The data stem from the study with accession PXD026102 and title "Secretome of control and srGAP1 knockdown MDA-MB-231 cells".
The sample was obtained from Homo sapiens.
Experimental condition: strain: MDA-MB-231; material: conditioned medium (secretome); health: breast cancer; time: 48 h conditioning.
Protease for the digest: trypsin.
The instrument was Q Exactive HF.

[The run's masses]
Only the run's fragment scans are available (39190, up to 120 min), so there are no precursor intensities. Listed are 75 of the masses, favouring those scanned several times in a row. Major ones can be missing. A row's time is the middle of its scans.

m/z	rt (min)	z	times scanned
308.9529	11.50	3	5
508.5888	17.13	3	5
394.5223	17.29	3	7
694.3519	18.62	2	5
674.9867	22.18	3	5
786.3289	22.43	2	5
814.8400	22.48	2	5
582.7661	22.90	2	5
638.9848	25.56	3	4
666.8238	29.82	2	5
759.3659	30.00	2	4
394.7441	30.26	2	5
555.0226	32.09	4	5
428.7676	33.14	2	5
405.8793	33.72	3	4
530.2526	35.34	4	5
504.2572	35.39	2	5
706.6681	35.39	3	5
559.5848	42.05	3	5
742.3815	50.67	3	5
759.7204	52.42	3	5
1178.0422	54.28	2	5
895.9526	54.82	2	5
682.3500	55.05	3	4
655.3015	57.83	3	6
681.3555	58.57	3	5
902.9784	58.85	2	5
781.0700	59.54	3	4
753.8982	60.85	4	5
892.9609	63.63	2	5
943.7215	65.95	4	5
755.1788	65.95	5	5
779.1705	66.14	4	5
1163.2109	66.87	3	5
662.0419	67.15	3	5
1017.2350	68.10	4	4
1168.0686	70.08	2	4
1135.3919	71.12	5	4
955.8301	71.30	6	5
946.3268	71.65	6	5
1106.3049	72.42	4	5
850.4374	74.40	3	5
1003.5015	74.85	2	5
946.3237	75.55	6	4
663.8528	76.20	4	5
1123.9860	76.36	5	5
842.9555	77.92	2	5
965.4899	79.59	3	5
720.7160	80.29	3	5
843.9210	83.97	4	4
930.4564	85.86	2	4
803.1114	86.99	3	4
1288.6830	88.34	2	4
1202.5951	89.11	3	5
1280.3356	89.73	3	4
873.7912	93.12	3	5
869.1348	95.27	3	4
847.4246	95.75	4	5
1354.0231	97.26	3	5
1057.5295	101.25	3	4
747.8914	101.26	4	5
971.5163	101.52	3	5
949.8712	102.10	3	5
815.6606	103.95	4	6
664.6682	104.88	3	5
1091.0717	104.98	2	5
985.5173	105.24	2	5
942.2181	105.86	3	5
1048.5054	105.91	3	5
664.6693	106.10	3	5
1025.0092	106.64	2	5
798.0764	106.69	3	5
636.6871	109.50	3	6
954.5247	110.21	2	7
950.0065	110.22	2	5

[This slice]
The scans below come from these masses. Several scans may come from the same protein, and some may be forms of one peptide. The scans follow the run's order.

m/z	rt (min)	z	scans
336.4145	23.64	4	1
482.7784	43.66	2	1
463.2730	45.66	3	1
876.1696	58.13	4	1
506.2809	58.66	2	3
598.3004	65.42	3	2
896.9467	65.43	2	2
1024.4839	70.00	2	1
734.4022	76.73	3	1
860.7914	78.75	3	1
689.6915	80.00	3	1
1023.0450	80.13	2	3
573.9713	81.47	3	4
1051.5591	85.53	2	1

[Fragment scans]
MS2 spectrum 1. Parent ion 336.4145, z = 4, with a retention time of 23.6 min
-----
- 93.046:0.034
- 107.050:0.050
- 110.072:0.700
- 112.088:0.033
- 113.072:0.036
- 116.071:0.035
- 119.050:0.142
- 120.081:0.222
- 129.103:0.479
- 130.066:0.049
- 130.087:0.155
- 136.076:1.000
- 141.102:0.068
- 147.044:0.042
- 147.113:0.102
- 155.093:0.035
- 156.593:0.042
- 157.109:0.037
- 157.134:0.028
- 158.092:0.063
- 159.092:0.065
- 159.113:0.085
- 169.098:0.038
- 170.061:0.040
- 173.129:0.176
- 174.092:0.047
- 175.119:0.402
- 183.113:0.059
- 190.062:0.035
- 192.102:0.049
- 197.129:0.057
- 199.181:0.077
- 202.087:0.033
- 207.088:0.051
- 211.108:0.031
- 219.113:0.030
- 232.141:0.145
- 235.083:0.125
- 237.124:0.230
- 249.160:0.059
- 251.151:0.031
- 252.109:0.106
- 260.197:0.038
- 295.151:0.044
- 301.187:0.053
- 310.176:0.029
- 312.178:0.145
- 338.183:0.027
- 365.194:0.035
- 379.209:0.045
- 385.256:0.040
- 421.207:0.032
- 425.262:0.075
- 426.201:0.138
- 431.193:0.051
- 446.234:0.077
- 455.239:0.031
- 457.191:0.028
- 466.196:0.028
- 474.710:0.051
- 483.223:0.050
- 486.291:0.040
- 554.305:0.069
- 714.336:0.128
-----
Matched peaks: 175.119: y1 +R | 312.178: y2 +H | 156.593: y2++ | 425.262: y3 +L | 554.305: y4 +E | 714.336: y5 +C[Carbamidomethyl] | 426.201: y6++ +H | 483.223: y7++ +N | 157.109: y1-H2O | 158.092: y1-NH3 | 295.151: y2-NH3 | 474.710: y7-NH3++ | 237.124: a2 | 251.151: internal-LH | 252.109: internal-NH | 365.194: internal-LNH | 110.072: imm(H) | 112.088: imm(R-NH3) | 136.076: imm(Y)
Proposed peptide: TYLNHC[Carbamidomethyl]ELHR
ID confidence: 99%
Source protein: Follistatin-related protein 1 (FSTL1, Q12841)

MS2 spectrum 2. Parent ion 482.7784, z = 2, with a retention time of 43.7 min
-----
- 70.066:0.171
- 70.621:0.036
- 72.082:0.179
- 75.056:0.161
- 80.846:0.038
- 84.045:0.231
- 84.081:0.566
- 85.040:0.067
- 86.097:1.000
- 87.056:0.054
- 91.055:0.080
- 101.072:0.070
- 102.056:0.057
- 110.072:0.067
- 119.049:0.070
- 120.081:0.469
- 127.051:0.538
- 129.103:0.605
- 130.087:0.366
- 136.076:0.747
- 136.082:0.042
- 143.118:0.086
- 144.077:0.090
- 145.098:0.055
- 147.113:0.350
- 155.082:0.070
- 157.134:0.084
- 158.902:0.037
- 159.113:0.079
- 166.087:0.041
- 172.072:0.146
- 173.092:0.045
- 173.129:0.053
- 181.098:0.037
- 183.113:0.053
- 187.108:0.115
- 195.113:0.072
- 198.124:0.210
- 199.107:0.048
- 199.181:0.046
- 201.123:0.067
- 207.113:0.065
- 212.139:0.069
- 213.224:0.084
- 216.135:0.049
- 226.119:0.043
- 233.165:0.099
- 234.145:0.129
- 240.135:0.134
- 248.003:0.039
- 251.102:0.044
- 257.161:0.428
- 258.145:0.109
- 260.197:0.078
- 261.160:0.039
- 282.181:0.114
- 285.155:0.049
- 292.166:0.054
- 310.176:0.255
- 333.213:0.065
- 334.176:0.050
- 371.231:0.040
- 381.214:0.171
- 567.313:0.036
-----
Matched peaks: 147.113: y1 +K | 234.145: y2 +S | 381.214: y3 +F | 258.145: b2 +KE | 129.103: y1-H2O | 130.087: y1-NH3 | 216.135: y2-H2O | 240.135: b2-H2O | 567.313: b5-NH3 | 72.082: imm(V) | 84.045: imm(E-H2O) | 84.081: imm(K-NH3) | 86.097: imm(L/I) | 87.056: imm(N) | 102.056: imm(E) | 120.081: imm(F)
Proposed peptide: KEVNLFSK
ID confidence: 30%
Source protein: Cilia- and flagella-associated protein 43 (CFAP43, Q8NDM7), if the peptide is right

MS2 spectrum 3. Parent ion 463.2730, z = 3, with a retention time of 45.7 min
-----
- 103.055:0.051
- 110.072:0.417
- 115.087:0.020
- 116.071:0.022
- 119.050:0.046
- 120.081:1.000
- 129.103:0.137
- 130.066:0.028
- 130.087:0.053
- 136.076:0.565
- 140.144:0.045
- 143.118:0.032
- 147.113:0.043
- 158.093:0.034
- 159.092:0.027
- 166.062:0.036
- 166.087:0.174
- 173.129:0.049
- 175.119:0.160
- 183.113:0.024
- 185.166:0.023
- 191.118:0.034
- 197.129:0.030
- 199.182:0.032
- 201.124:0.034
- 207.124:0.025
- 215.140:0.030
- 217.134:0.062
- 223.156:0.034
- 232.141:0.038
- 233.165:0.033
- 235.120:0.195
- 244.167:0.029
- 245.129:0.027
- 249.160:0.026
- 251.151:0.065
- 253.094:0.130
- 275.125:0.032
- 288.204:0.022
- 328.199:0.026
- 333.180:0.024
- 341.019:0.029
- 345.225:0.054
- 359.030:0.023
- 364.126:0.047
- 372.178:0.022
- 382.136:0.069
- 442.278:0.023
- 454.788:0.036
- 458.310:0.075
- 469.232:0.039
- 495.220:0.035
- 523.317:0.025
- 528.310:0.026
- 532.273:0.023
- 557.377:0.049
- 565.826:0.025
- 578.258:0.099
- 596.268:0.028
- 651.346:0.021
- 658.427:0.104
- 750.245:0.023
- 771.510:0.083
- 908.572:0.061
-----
Matched peaks: 175.119: y1 +R | 232.141: y2 +G | 345.225: y3 +L | 458.310: y4 +I | 557.377: y5 +V | 658.427: y6 +T | 771.510: y7 +L | 908.572: y8 +H | 454.788: y8++ | 523.317: y9++ +H | 245.129: b2 +FP | 158.093: y1-NH3 | 328.199: y3-NH3 | 217.134: a2 | 173.129: internal-TV-CO | 183.113: internal-TV-H2O | 197.129: internal-LT-H2O | 201.124: internal-TV | 207.124: internal-PH-CO | 215.140: internal-LT | 223.156: internal-HL-CO | 235.120: internal-PH | 251.151: internal-HL | 275.125: internal-HH | 372.178: internal-PHH | 469.232: internal-PPHH | 110.072: imm(H) | 120.081: imm(F)
Proposed peptide: FPPHHLTVILGR selected as M+1
ID confidence: 99%
Source protein: Tissue-type plasminogen activator (PLAT, P00750)

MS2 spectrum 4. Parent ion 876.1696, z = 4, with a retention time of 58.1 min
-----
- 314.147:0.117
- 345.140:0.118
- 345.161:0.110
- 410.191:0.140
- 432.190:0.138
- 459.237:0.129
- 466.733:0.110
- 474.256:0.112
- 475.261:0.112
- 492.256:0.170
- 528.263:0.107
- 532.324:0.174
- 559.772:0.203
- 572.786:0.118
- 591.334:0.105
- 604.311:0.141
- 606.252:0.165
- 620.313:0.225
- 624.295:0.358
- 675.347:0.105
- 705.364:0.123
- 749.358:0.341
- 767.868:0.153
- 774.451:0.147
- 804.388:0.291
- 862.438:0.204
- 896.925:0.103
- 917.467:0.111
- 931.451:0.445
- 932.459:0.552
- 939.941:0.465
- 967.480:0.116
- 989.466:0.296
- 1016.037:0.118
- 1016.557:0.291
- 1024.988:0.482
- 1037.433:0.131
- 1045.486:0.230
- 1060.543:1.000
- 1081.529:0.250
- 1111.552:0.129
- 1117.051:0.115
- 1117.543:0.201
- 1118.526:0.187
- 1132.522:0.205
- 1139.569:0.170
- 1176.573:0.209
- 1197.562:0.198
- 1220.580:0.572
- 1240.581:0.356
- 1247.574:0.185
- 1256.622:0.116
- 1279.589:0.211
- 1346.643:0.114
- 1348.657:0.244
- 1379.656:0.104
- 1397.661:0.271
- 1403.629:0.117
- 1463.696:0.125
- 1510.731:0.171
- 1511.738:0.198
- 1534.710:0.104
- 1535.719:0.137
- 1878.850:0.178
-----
Matched peaks: -
Proposed peptide: no peptide assigned

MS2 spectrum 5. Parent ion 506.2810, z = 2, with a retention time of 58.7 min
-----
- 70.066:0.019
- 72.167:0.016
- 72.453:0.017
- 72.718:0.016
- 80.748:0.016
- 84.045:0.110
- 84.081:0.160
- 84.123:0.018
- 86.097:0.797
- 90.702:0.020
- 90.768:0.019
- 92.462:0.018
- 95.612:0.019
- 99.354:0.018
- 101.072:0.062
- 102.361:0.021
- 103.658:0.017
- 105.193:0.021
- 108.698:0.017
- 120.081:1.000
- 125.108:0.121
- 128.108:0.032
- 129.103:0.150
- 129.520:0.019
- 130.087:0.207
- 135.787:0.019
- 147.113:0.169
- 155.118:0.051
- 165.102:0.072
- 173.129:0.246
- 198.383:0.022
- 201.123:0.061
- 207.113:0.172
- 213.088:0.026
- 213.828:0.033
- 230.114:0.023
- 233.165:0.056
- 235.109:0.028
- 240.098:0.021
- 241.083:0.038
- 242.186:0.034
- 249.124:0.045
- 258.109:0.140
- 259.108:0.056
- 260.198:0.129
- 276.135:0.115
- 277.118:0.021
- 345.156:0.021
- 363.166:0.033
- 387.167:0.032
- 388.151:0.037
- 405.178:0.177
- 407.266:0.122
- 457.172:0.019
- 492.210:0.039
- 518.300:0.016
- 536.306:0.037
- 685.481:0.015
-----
Matched peaks: 147.113: y1 +K | 260.198: y2 +L | 407.266: y3 +F | 536.306: y4 +E | 201.123: b2 +LS | 129.103: y1-H2O | 130.087: y1-NH3 | 242.186: y2-H2O | 518.300: y4-H2O | 173.129: a2 | 207.113: internal-SF-CO | 230.114: internal-QE-CO | 235.109: internal-SF | 240.098: internal-QE-H2O | 249.124: internal-EF-CO | 258.109: internal-QE | 259.108: internal-EF-H2O | 276.135: internal-FQ | 277.118: internal-EF | 345.156: internal-SFQ-H2O | 363.166: internal-SFQ | 387.167: internal-FQE-H2O | 405.178: internal-FQE | 492.210: internal-SFQE | 84.045: imm(E-H2O) | 84.081: imm(K-NH3) | 86.097: imm(L/I) | 101.072: imm(Q) | 120.081: imm(F)
Proposed peptide: LSFQEFLK
ID confidence: 65%
Source protein: Follistatin-related protein 1 (FSTL1, Q12841), if the peptide is right

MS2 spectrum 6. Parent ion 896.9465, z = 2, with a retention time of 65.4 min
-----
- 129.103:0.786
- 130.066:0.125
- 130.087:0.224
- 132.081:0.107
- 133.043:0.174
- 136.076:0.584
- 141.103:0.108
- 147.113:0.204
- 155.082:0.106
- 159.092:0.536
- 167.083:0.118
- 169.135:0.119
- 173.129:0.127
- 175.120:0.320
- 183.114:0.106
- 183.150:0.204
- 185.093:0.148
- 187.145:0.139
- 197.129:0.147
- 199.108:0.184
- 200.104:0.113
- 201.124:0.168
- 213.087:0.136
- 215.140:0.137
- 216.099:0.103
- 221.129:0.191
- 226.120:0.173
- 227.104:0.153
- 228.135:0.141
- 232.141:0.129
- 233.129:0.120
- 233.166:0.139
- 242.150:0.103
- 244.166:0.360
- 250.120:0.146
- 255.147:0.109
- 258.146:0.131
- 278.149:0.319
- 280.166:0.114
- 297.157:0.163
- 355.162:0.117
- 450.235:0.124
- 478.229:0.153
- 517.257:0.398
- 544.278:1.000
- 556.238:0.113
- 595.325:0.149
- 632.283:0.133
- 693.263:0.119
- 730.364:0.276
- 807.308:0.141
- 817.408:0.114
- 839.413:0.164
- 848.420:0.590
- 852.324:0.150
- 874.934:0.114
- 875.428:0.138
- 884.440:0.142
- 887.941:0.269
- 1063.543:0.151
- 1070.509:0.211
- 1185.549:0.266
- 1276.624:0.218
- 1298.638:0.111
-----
Matched peaks: 517.257: y4 | 632.283: y5 +D | 544.278: y8++ +WIR | 201.124: b2 +VT | 478.229: b4 +NY | 1276.624: b10 | 839.413: b13++ +NMR | 255.147: y2-NH3 | 884.440: y7-NH3 | 1070.509: y8-NH3 | 1185.549: y9-NH3 | 1298.638: y10-NH3 | 183.114: b2-H2O | 297.157: b3-H2O | 173.129: a2 | 450.235: a4 | 887.941: parent-H2O++ | 136.076: imm(Y) | 159.092: imm(W)
Proposed peptide: VTNYLDWIRDNMRP
ID confidence: 90%
Source protein: Tissue-type plasminogen activator (PLAT, P00750)

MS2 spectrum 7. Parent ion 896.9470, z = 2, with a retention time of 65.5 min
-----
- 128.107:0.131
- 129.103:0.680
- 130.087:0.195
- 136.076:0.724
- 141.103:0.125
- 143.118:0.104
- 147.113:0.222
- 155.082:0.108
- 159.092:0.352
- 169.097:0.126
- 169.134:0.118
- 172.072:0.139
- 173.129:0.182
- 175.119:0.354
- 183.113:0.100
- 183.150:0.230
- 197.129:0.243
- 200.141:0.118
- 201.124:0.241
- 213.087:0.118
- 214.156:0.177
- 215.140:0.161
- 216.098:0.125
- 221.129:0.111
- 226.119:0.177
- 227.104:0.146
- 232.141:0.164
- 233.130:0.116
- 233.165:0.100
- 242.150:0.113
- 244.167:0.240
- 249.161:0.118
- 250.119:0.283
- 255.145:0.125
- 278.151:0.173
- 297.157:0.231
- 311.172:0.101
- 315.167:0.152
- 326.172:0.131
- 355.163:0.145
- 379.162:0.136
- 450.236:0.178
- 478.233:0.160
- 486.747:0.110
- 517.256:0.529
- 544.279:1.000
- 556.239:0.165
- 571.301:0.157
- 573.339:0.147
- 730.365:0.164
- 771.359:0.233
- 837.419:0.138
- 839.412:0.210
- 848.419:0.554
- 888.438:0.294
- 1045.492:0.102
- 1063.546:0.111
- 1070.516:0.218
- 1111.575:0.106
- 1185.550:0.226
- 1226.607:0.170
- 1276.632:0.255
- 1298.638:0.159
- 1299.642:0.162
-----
The same precursor as scan 6 and at about the same time. Recurring here: scan 6's b2, b4, b10, b13++, y4 and y8++.
Matched peaks: 517.256: y4 | 544.279: y8++ | 201.124: b2 +VT | 315.167: b3 +N | 478.233: b4 +Y | 1276.632: b10 | 839.412: b13++ +NMR | 255.145: y2-NH3 | 771.359: y6-NH3 | 1070.516: y8-NH3 | 1185.550: y9-NH3 | 1298.638: y10-NH3 | 183.113: b2-H2O | 297.157: b3-H2O | 173.129: a2 | 450.236: a4 | 888.438: parent-NH3++ | 216.098: internal-TN | 379.162: internal-TNY | 571.301: internal-DWIR | 136.076: imm(Y) | 159.092: imm(W) | 1299.642: y10-NH3 M+1
Proposed peptide: VTNYLDWIRDNMRP
ID confidence: 90%
Source protein: Tissue-type plasminogen activator (PLAT, P00750)

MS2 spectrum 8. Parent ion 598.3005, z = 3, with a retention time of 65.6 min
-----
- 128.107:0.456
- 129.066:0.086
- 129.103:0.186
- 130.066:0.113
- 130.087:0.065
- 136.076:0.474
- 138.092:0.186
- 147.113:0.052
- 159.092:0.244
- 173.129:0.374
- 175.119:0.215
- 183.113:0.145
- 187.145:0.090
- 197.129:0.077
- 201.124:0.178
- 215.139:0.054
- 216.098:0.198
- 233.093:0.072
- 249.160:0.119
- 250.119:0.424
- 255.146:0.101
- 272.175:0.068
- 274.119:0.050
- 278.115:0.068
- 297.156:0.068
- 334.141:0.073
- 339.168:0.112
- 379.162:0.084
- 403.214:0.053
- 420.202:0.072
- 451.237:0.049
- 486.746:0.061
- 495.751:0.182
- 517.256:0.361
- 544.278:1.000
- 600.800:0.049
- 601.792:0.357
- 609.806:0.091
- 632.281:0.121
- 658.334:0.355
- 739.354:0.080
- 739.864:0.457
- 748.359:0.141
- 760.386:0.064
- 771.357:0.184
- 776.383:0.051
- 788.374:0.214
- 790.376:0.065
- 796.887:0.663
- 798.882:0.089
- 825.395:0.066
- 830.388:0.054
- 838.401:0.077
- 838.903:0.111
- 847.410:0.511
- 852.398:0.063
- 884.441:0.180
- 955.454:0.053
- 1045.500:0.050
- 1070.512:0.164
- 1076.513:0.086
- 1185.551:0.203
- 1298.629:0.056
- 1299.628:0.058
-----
Same neutral mass as scan 7, in a different charge state and at about the same time. The peaks in common include that scan's b2, y4 and y8++.
Matched peaks: 272.175: y2 +RP | 403.214: y3 +M | 517.256: y4 +N | 632.281: y5 +D | 451.237: y7++ +IR | 544.278: y8++ +W | 601.792: y9++ +D | 658.334: y10++ +L | 739.864: y11++ +Y | 796.887: y12++ +N | 847.410: y13++ +T | 201.124: b2 +VT | 255.146: y2-NH3 | 771.357: y6-NH3 | 884.441: y7-NH3 | 1070.512: y8-NH3 | 1185.551: y9-NH3 | 1298.629: y10-NH3 | 838.401: y13-H2O++ | 838.903: y13-NH3++ | 183.113: b2-H2O | 297.156: b3-H2O | 173.129: a2 | 216.098: internal-TN | 250.119: internal-NY-CO | 278.115: internal-NY | 379.162: internal-TNY | 136.076: imm(Y) | 159.092: imm(W) | 1299.628: y10-NH3 M+1
Proposed peptide: VTNYLDWIRDNMRP
ID confidence: 99%
Source protein: Tissue-type plasminogen activator (PLAT, P00750)

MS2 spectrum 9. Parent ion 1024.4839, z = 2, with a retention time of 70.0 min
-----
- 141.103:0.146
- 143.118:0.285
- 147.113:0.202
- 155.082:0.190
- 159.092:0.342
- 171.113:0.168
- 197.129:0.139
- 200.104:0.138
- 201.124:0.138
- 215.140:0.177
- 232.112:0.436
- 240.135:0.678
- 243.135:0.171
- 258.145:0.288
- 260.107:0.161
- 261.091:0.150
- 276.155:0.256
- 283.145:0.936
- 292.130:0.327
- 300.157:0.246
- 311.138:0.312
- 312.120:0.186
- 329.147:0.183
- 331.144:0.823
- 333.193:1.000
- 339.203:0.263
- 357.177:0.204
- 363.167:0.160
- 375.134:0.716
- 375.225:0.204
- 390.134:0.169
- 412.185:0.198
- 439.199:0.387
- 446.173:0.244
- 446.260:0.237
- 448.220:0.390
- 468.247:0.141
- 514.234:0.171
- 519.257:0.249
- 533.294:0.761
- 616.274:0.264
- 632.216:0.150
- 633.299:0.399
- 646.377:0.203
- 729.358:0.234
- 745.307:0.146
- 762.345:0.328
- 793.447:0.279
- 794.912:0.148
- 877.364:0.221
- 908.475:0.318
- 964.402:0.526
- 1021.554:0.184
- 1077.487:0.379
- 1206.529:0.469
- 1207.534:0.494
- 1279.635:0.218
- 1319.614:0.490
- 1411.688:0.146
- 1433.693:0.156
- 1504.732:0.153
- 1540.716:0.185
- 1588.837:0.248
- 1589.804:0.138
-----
Matched peaks: 147.113: y1 +K | 333.193: y2 +W | 448.220: y3 +D | 519.257: y4 +A | 633.299: y5 +N | 762.345: y6 +E | 877.364: y7 +D | 964.402: y8 +S | 1077.487: y9 +L | 1206.529: y10 +E | 1319.614: y11 +I | 171.113: b2 +GL | 331.144: b3 +C[Carbamidomethyl] | 616.274: b6 +VDA | 729.358: b7 +L | 143.118: a2 | 300.157: internal-DAL | 375.134: internal-C[Carbamidomethyl]VD | 446.173: internal-C[Carbamidomethyl]VDA | 159.092: imm(W) | 1207.534: y10 M+1
Proposed peptide: GLC[Carbamidomethyl]VDALIELSDENADWK
ID confidence: 90%
Source protein: Follistatin-related protein 1 (FSTL1, Q12841)

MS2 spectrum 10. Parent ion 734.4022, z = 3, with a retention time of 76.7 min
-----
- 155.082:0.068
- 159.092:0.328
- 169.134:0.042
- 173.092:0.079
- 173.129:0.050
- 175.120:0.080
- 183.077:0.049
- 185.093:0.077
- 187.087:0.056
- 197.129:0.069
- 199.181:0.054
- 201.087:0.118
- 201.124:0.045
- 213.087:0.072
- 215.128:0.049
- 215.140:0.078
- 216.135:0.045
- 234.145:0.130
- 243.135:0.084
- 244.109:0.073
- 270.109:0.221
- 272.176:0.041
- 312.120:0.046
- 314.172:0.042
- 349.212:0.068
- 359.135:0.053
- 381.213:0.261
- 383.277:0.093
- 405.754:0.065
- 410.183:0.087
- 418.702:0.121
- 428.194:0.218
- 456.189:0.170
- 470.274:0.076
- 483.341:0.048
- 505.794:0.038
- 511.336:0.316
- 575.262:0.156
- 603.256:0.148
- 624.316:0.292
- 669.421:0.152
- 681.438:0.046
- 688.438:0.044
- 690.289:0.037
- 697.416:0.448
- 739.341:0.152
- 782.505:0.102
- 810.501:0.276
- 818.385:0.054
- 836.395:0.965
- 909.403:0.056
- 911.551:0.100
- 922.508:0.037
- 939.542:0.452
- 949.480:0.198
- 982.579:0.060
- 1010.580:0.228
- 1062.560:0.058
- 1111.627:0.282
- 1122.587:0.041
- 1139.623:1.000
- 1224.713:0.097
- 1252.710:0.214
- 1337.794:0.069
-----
Matched peaks: 234.145: y2 +SK | 381.213: y3 +F | 624.316: y5 +GW | 739.341: y6 +D | 836.395: y7 +P | 418.702: y7++ | 949.480: y8 +I | 1062.560: y9 +I | 383.277: b3 +RII | 511.336: b4 +Q | 697.416: b5 +W | 349.212: b5++ | 810.501: b6 +L | 405.754: b6++ | 939.542: b7 +E | 470.274: b7++ | 1010.580: b8 +A | 505.794: b8++ | 1139.623: b9 +E | 1252.710: b10 +I | 216.135: y2-H2O | 818.385: y7-H2O | 410.183: y7-NH3++ | 922.508: b7-NH3 | 1122.587: b9-NH3 | 483.341: a4 | 669.421: a5 | 782.505: a6 | 911.551: a7 | 982.579: a8 | 1111.627: a9 | 1224.713: a10 | 173.092: internal-EA-CO | 183.077: internal-EA-H2O | 185.093: internal-PD-CO | 201.087: internal-EA | 213.087: internal-PD | 215.140: internal-LE-CO | 243.135: internal-LE | 244.109: internal-GW | 270.109: internal-PDG | 314.172: internal-LEA | 359.135: internal-DGW | 456.189: internal-PDGW | 603.256: internal-PDGWF | 690.289: internal-PDGWFS | 159.092: imm(W)
Proposed peptide: RIIQWLEAEIIPDGWFSK
ID confidence: 99%
Source protein: Follistatin-related protein 1 (FSTL1, Q12841)

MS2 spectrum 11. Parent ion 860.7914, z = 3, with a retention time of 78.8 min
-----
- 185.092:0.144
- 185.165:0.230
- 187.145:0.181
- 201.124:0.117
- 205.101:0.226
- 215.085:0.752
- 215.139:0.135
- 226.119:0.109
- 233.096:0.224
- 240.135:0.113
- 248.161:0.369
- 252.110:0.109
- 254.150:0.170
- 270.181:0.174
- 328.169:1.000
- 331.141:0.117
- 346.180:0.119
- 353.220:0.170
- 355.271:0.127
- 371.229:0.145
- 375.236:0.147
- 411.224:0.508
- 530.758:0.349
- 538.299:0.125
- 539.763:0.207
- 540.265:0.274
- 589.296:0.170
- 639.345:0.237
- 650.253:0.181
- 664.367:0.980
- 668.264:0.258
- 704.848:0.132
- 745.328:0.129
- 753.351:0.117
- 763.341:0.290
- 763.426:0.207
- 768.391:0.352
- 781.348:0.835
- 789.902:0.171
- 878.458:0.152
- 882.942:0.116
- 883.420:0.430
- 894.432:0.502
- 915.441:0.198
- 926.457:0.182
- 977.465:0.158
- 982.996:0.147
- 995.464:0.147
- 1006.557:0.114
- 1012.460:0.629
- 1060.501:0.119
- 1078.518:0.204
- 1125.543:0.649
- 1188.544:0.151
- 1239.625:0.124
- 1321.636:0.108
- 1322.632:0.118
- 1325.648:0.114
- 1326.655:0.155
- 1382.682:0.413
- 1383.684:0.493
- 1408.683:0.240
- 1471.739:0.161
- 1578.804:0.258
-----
Matched peaks: 248.161: y2 +TK | 411.224: y3 +Y | 664.367: y6 +PGV | 878.458: y8 +DV | 1006.557: y9 +K | 1408.683: y13 | 704.848: y13++ | 1578.804: y15 +GL | 789.902: y15++ | 882.942: y16++ +W | 926.457: y17++ +S | 982.996: y18++ +I | 233.096: b2 +MT | 346.180: b3 +L | 215.085: b2-H2O | 328.169: b3-H2O | 205.101: a2 | 254.150: internal-VPG | 270.181: internal-LVG | 331.141: internal-SWG | 353.220: internal-VPGV | 371.229: internal-TLVG
Proposed peptide: MTLVGIISWGLGC[Carbamidomethyl]GQKDVPGVYTK selected as M+1
ID confidence: 99%
Source protein: Tissue-type plasminogen activator (PLAT, P00750)

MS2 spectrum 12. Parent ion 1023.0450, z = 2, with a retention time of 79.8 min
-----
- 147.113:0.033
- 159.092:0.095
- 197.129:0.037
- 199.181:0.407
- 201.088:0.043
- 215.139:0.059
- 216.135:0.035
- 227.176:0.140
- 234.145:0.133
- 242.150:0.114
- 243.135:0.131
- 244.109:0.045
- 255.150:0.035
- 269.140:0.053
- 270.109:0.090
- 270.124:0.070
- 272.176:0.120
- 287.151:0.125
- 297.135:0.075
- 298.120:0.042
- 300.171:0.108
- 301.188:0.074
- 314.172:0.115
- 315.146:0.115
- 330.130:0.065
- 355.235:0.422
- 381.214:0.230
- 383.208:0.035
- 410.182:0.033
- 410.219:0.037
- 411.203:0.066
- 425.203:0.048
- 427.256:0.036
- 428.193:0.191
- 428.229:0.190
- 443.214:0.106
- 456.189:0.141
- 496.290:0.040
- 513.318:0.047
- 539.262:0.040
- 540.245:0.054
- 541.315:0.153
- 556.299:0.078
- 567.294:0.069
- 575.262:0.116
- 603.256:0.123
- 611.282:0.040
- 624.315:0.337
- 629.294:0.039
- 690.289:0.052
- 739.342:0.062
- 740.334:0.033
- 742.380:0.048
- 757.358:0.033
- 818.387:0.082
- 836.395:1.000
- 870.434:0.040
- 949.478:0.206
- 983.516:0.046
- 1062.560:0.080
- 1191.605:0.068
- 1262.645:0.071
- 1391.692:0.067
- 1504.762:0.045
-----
Against scan 10, the neutral mass is about 156.11 Da lighter. Recurring here: that scan's y2, y3, y5, y6, y7, y8 and y9. Shifted by that mass: that scan's b4 to 355.235 (b3 here), b5 to 541.315 (b4 here), b9 to 983.516 (b8 here).
Matched peaks: 147.113: y1 +K | 234.145: y2 +S | 381.214: y3 +F | 567.294: y4 +W | 624.315: y5 +G | 739.342: y6 +D | 836.395: y7 +P | 949.478: y8 +I | 1062.560: y9 +I | 1191.605: y10 +E | 1262.645: y11 +A | 1391.692: y12 +E | 1504.762: y13 +L | 227.176: b2 +II | 355.235: b3 +Q | 541.315: b4 +W | 983.516: b8 | 216.135: y2-H2O | 818.387: y7-H2O | 199.181: a2 | 513.318: a4 | 201.088: internal-EA | 215.139: internal-LE-CO | 242.150: internal-IQ | 243.135: internal-LE | 244.109: internal-GW | 270.109: internal-PDG | 272.176: internal-WL-CO | 287.151: internal-QW-CO | 300.171: internal-WL | 314.172: internal-LEA | 315.146: internal-QW | 330.130: internal-EAE | 427.256: internal-AEII | 428.229: internal-IQW | 443.214: internal-LEAE | 456.189: internal-PDGW | 603.256: internal-PDGWF | 690.289: internal-PDGWFS | 159.092: imm(W)
Proposed peptide: IIQWLEAEIIPDGWFSK
ID confidence: 99%
Source protein: Follistatin-related protein 1 (FSTL1, Q12841)

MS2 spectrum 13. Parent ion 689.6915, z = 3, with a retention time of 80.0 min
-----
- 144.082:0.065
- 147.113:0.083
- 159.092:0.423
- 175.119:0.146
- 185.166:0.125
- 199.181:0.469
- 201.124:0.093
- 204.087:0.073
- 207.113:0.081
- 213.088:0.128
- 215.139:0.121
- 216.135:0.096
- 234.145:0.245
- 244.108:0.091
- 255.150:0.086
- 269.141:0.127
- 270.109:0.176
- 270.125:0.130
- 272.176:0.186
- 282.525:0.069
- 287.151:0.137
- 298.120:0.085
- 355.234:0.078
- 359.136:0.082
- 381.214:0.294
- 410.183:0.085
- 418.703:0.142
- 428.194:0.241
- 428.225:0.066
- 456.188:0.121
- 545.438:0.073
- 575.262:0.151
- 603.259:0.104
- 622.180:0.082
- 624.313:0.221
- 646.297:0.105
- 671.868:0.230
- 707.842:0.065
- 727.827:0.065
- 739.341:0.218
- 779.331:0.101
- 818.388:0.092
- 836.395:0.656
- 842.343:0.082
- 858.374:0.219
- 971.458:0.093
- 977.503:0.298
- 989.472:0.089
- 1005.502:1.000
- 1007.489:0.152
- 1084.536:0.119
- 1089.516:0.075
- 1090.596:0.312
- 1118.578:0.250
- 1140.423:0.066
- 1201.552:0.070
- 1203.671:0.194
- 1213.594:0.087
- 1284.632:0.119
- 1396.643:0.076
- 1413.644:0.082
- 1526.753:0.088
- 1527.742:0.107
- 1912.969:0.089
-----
Against scan 12, this peptide measures about 21.98 Da heavier. The peaks in common include that scan's b3, y1, y2, y3, y5, y6 and y7. Shifted by that mass: that scan's b8 to 1005.502, y10 to 1213.594, y11 to 1284.632, y12 to 1413.644, y13 to 1526.753.
Matched peaks: 147.113: y1 +K | 234.145: y2 +S | 381.214: y3 +F | 624.313: y5 +GW | 739.341: y6 +D | 836.395: y7 +P | 418.703: y7++ | 1213.594: y10 +E[Cation:Na]II | 1284.632: y11 +A | 1413.644: y12 +E | 1526.753: y13 +L | 977.503: y16++ +IQW | 355.234: b3 +IIQ | 1005.502: b8 | 1118.578: b9 +I | 216.135: y2-H2O | 818.388: y7-H2O | 410.183: y7-NH3++ | 1396.643: y12-NH3 | 199.181: a2 | 1090.596: a9 | 213.088: internal-PD | 244.108: internal-GW | 270.109: internal-PDG | 359.136: internal-DGW | 456.188: internal-PDGW | 603.259: internal-PDGWF | 159.092: imm(W)
Proposed peptide: IIQWLEAEIIPDGWFSK, carrying a sodium ion in place of a proton (+21.982 Da) at an undetermined site
ID confidence: 90%
Source protein: Follistatin-related protein 1 (FSTL1, Q12841)

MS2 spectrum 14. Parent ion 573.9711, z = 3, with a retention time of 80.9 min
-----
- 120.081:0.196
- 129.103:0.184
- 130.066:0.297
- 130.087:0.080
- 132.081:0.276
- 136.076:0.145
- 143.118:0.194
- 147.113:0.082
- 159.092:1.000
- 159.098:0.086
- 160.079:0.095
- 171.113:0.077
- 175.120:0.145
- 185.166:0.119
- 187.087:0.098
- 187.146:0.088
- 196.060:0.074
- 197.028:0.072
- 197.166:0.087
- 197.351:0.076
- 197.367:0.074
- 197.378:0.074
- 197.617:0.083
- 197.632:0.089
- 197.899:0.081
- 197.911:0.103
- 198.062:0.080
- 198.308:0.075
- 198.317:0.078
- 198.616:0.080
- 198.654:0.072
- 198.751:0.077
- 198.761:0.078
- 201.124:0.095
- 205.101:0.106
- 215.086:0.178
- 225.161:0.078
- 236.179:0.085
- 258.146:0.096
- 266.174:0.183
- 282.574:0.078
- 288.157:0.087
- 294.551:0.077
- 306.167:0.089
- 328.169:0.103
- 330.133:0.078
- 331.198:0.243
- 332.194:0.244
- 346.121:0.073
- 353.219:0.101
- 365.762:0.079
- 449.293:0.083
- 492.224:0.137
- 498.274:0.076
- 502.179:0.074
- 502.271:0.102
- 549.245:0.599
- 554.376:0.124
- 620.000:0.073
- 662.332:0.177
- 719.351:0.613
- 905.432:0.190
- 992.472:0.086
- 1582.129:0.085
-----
Matched peaks: 147.113: y1 +K | 332.194: y3 +GQ | 492.224: y4 +C[Carbamidomethyl] | 549.245: y5 +G | 662.332: y6 +L | 719.351: y7 +G | 905.432: y8 +W | 992.472: y9 +S | 502.271: b5 | 129.103: y1-H2O | 130.087: y1-NH3 | 258.146: y2-NH3 | 215.086: b2-H2O | 328.169: b3-H2O | 205.101: a2 | 143.118: internal-GI-CO | 171.113: internal-GI | 201.124: internal-IS | 346.121: internal-C[Carbamidomethyl]GQ | 159.092: imm(W)
Proposed peptide: MTLVGIISWGLGC[Carbamidomethyl]GQK
ID confidence: 99%
Source protein: Tissue-type plasminogen activator (PLAT, P00750)

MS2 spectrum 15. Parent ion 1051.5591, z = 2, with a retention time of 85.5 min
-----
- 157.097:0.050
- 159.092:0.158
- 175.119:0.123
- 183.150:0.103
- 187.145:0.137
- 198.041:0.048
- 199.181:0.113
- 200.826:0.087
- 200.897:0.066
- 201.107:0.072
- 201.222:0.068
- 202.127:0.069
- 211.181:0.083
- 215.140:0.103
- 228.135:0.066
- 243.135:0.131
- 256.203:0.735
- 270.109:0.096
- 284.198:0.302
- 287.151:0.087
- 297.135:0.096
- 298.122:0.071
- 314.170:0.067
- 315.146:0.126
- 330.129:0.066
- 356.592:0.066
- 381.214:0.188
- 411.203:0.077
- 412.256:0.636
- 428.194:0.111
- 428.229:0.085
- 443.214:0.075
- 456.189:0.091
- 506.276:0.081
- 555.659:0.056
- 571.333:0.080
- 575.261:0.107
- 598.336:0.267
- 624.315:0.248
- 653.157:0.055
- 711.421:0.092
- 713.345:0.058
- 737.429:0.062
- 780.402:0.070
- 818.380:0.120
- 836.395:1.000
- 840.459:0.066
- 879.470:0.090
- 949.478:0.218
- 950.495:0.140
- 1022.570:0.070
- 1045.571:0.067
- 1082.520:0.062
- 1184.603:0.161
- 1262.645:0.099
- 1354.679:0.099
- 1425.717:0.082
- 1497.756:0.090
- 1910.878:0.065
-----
Against scan 12, this peptide measures about 57.03 Da heavier. Recurring here: that scan's y3, y5, y7, y8 and y11. Moved by the same mass: scan 12's b2 to 284.198, b3 to 412.256, b4 to 598.336.
Matched peaks: 381.214: y3 +FSK | 624.315: y5 +GW | 836.395: y7 +PD | 949.478: y8 +I | 1262.645: y11 +AEI | 284.198: b2 +[Carbamidomethyl]-II | 412.256: b3 +Q | 598.336: b4 +W | 711.421: b5 +L | 840.459: b6 +E | 818.380: y7-H2O | 256.203: a2 | 215.140: internal-LE-CO | 243.135: internal-LE | 270.109: internal-PDG | 287.151: internal-QW-CO | 314.170: internal-LEA | 315.146: internal-QW | 330.129: internal-EAE | 428.229: internal-IQW | 443.214: internal-LEAE | 456.189: internal-PDGW | 159.092: imm(W)
Proposed peptide: [Carbamidomethyl]-IIQWLEAEIIPDGWFSK
ID confidence: 75%
Source protein: Follistatin-related protein 1 (FSTL1, Q12841), if the peptide is right

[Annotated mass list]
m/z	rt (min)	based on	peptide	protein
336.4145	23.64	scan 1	TYLNHC[Carbamidomethyl]ELHR	FSTL1
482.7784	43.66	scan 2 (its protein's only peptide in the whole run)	KEVNLFSK (only a guess)	CFAP43, if the peptide is right (rests on one peptide)
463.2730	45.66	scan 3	FPPHHLTVILGR selected as M+1	PLAT
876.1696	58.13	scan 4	unknown	-
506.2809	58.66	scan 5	LSFQEFLK (uncertain)	FSTL1, if the peptide is right
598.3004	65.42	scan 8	VTNYLDWIRDNMRP	PLAT
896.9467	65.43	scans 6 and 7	VTNYLDWIRDNMRP	PLAT
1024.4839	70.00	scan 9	GLC[Carbamidomethyl]VDALIELSDENADWK	FSTL1
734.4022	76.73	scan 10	RIIQWLEAEIIPDGWFSK	FSTL1
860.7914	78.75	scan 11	MTLVGIISWGLGC[Carbamidomethyl]GQKDVPGVYTK selected as M+1	PLAT
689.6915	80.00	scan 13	IIQWLEAEIIPDGWFSK with a sodium ion in place of a proton (+21.982 Da) (unlocalised)	FSTL1
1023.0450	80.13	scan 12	IIQWLEAEIIPDGWFSK	FSTL1
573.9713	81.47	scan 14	MTLVGIISWGLGC[Carbamidomethyl]GQK	PLAT
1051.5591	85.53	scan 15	[Carbamidomethyl]-IIQWLEAEIIPDGWFSK (uncertain)	FSTL1, if the peptide is right

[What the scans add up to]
- Scans 1, 9, 10, 12 and 13: 4 peptides of Follistatin-related protein 1 (FSTL1, Q12841). These scans cover residues 72-81, 124-141 and 195-212 of its 308 residues. Scans 5 and 15 may belong here too.
- Scans 3, 6, 7, 8, 11 and 14: 4 peptides of Tissue-type plasminogen activator (PLAT, P00750). These scans cover residues 363-374 and 525-562 of its 562 residues.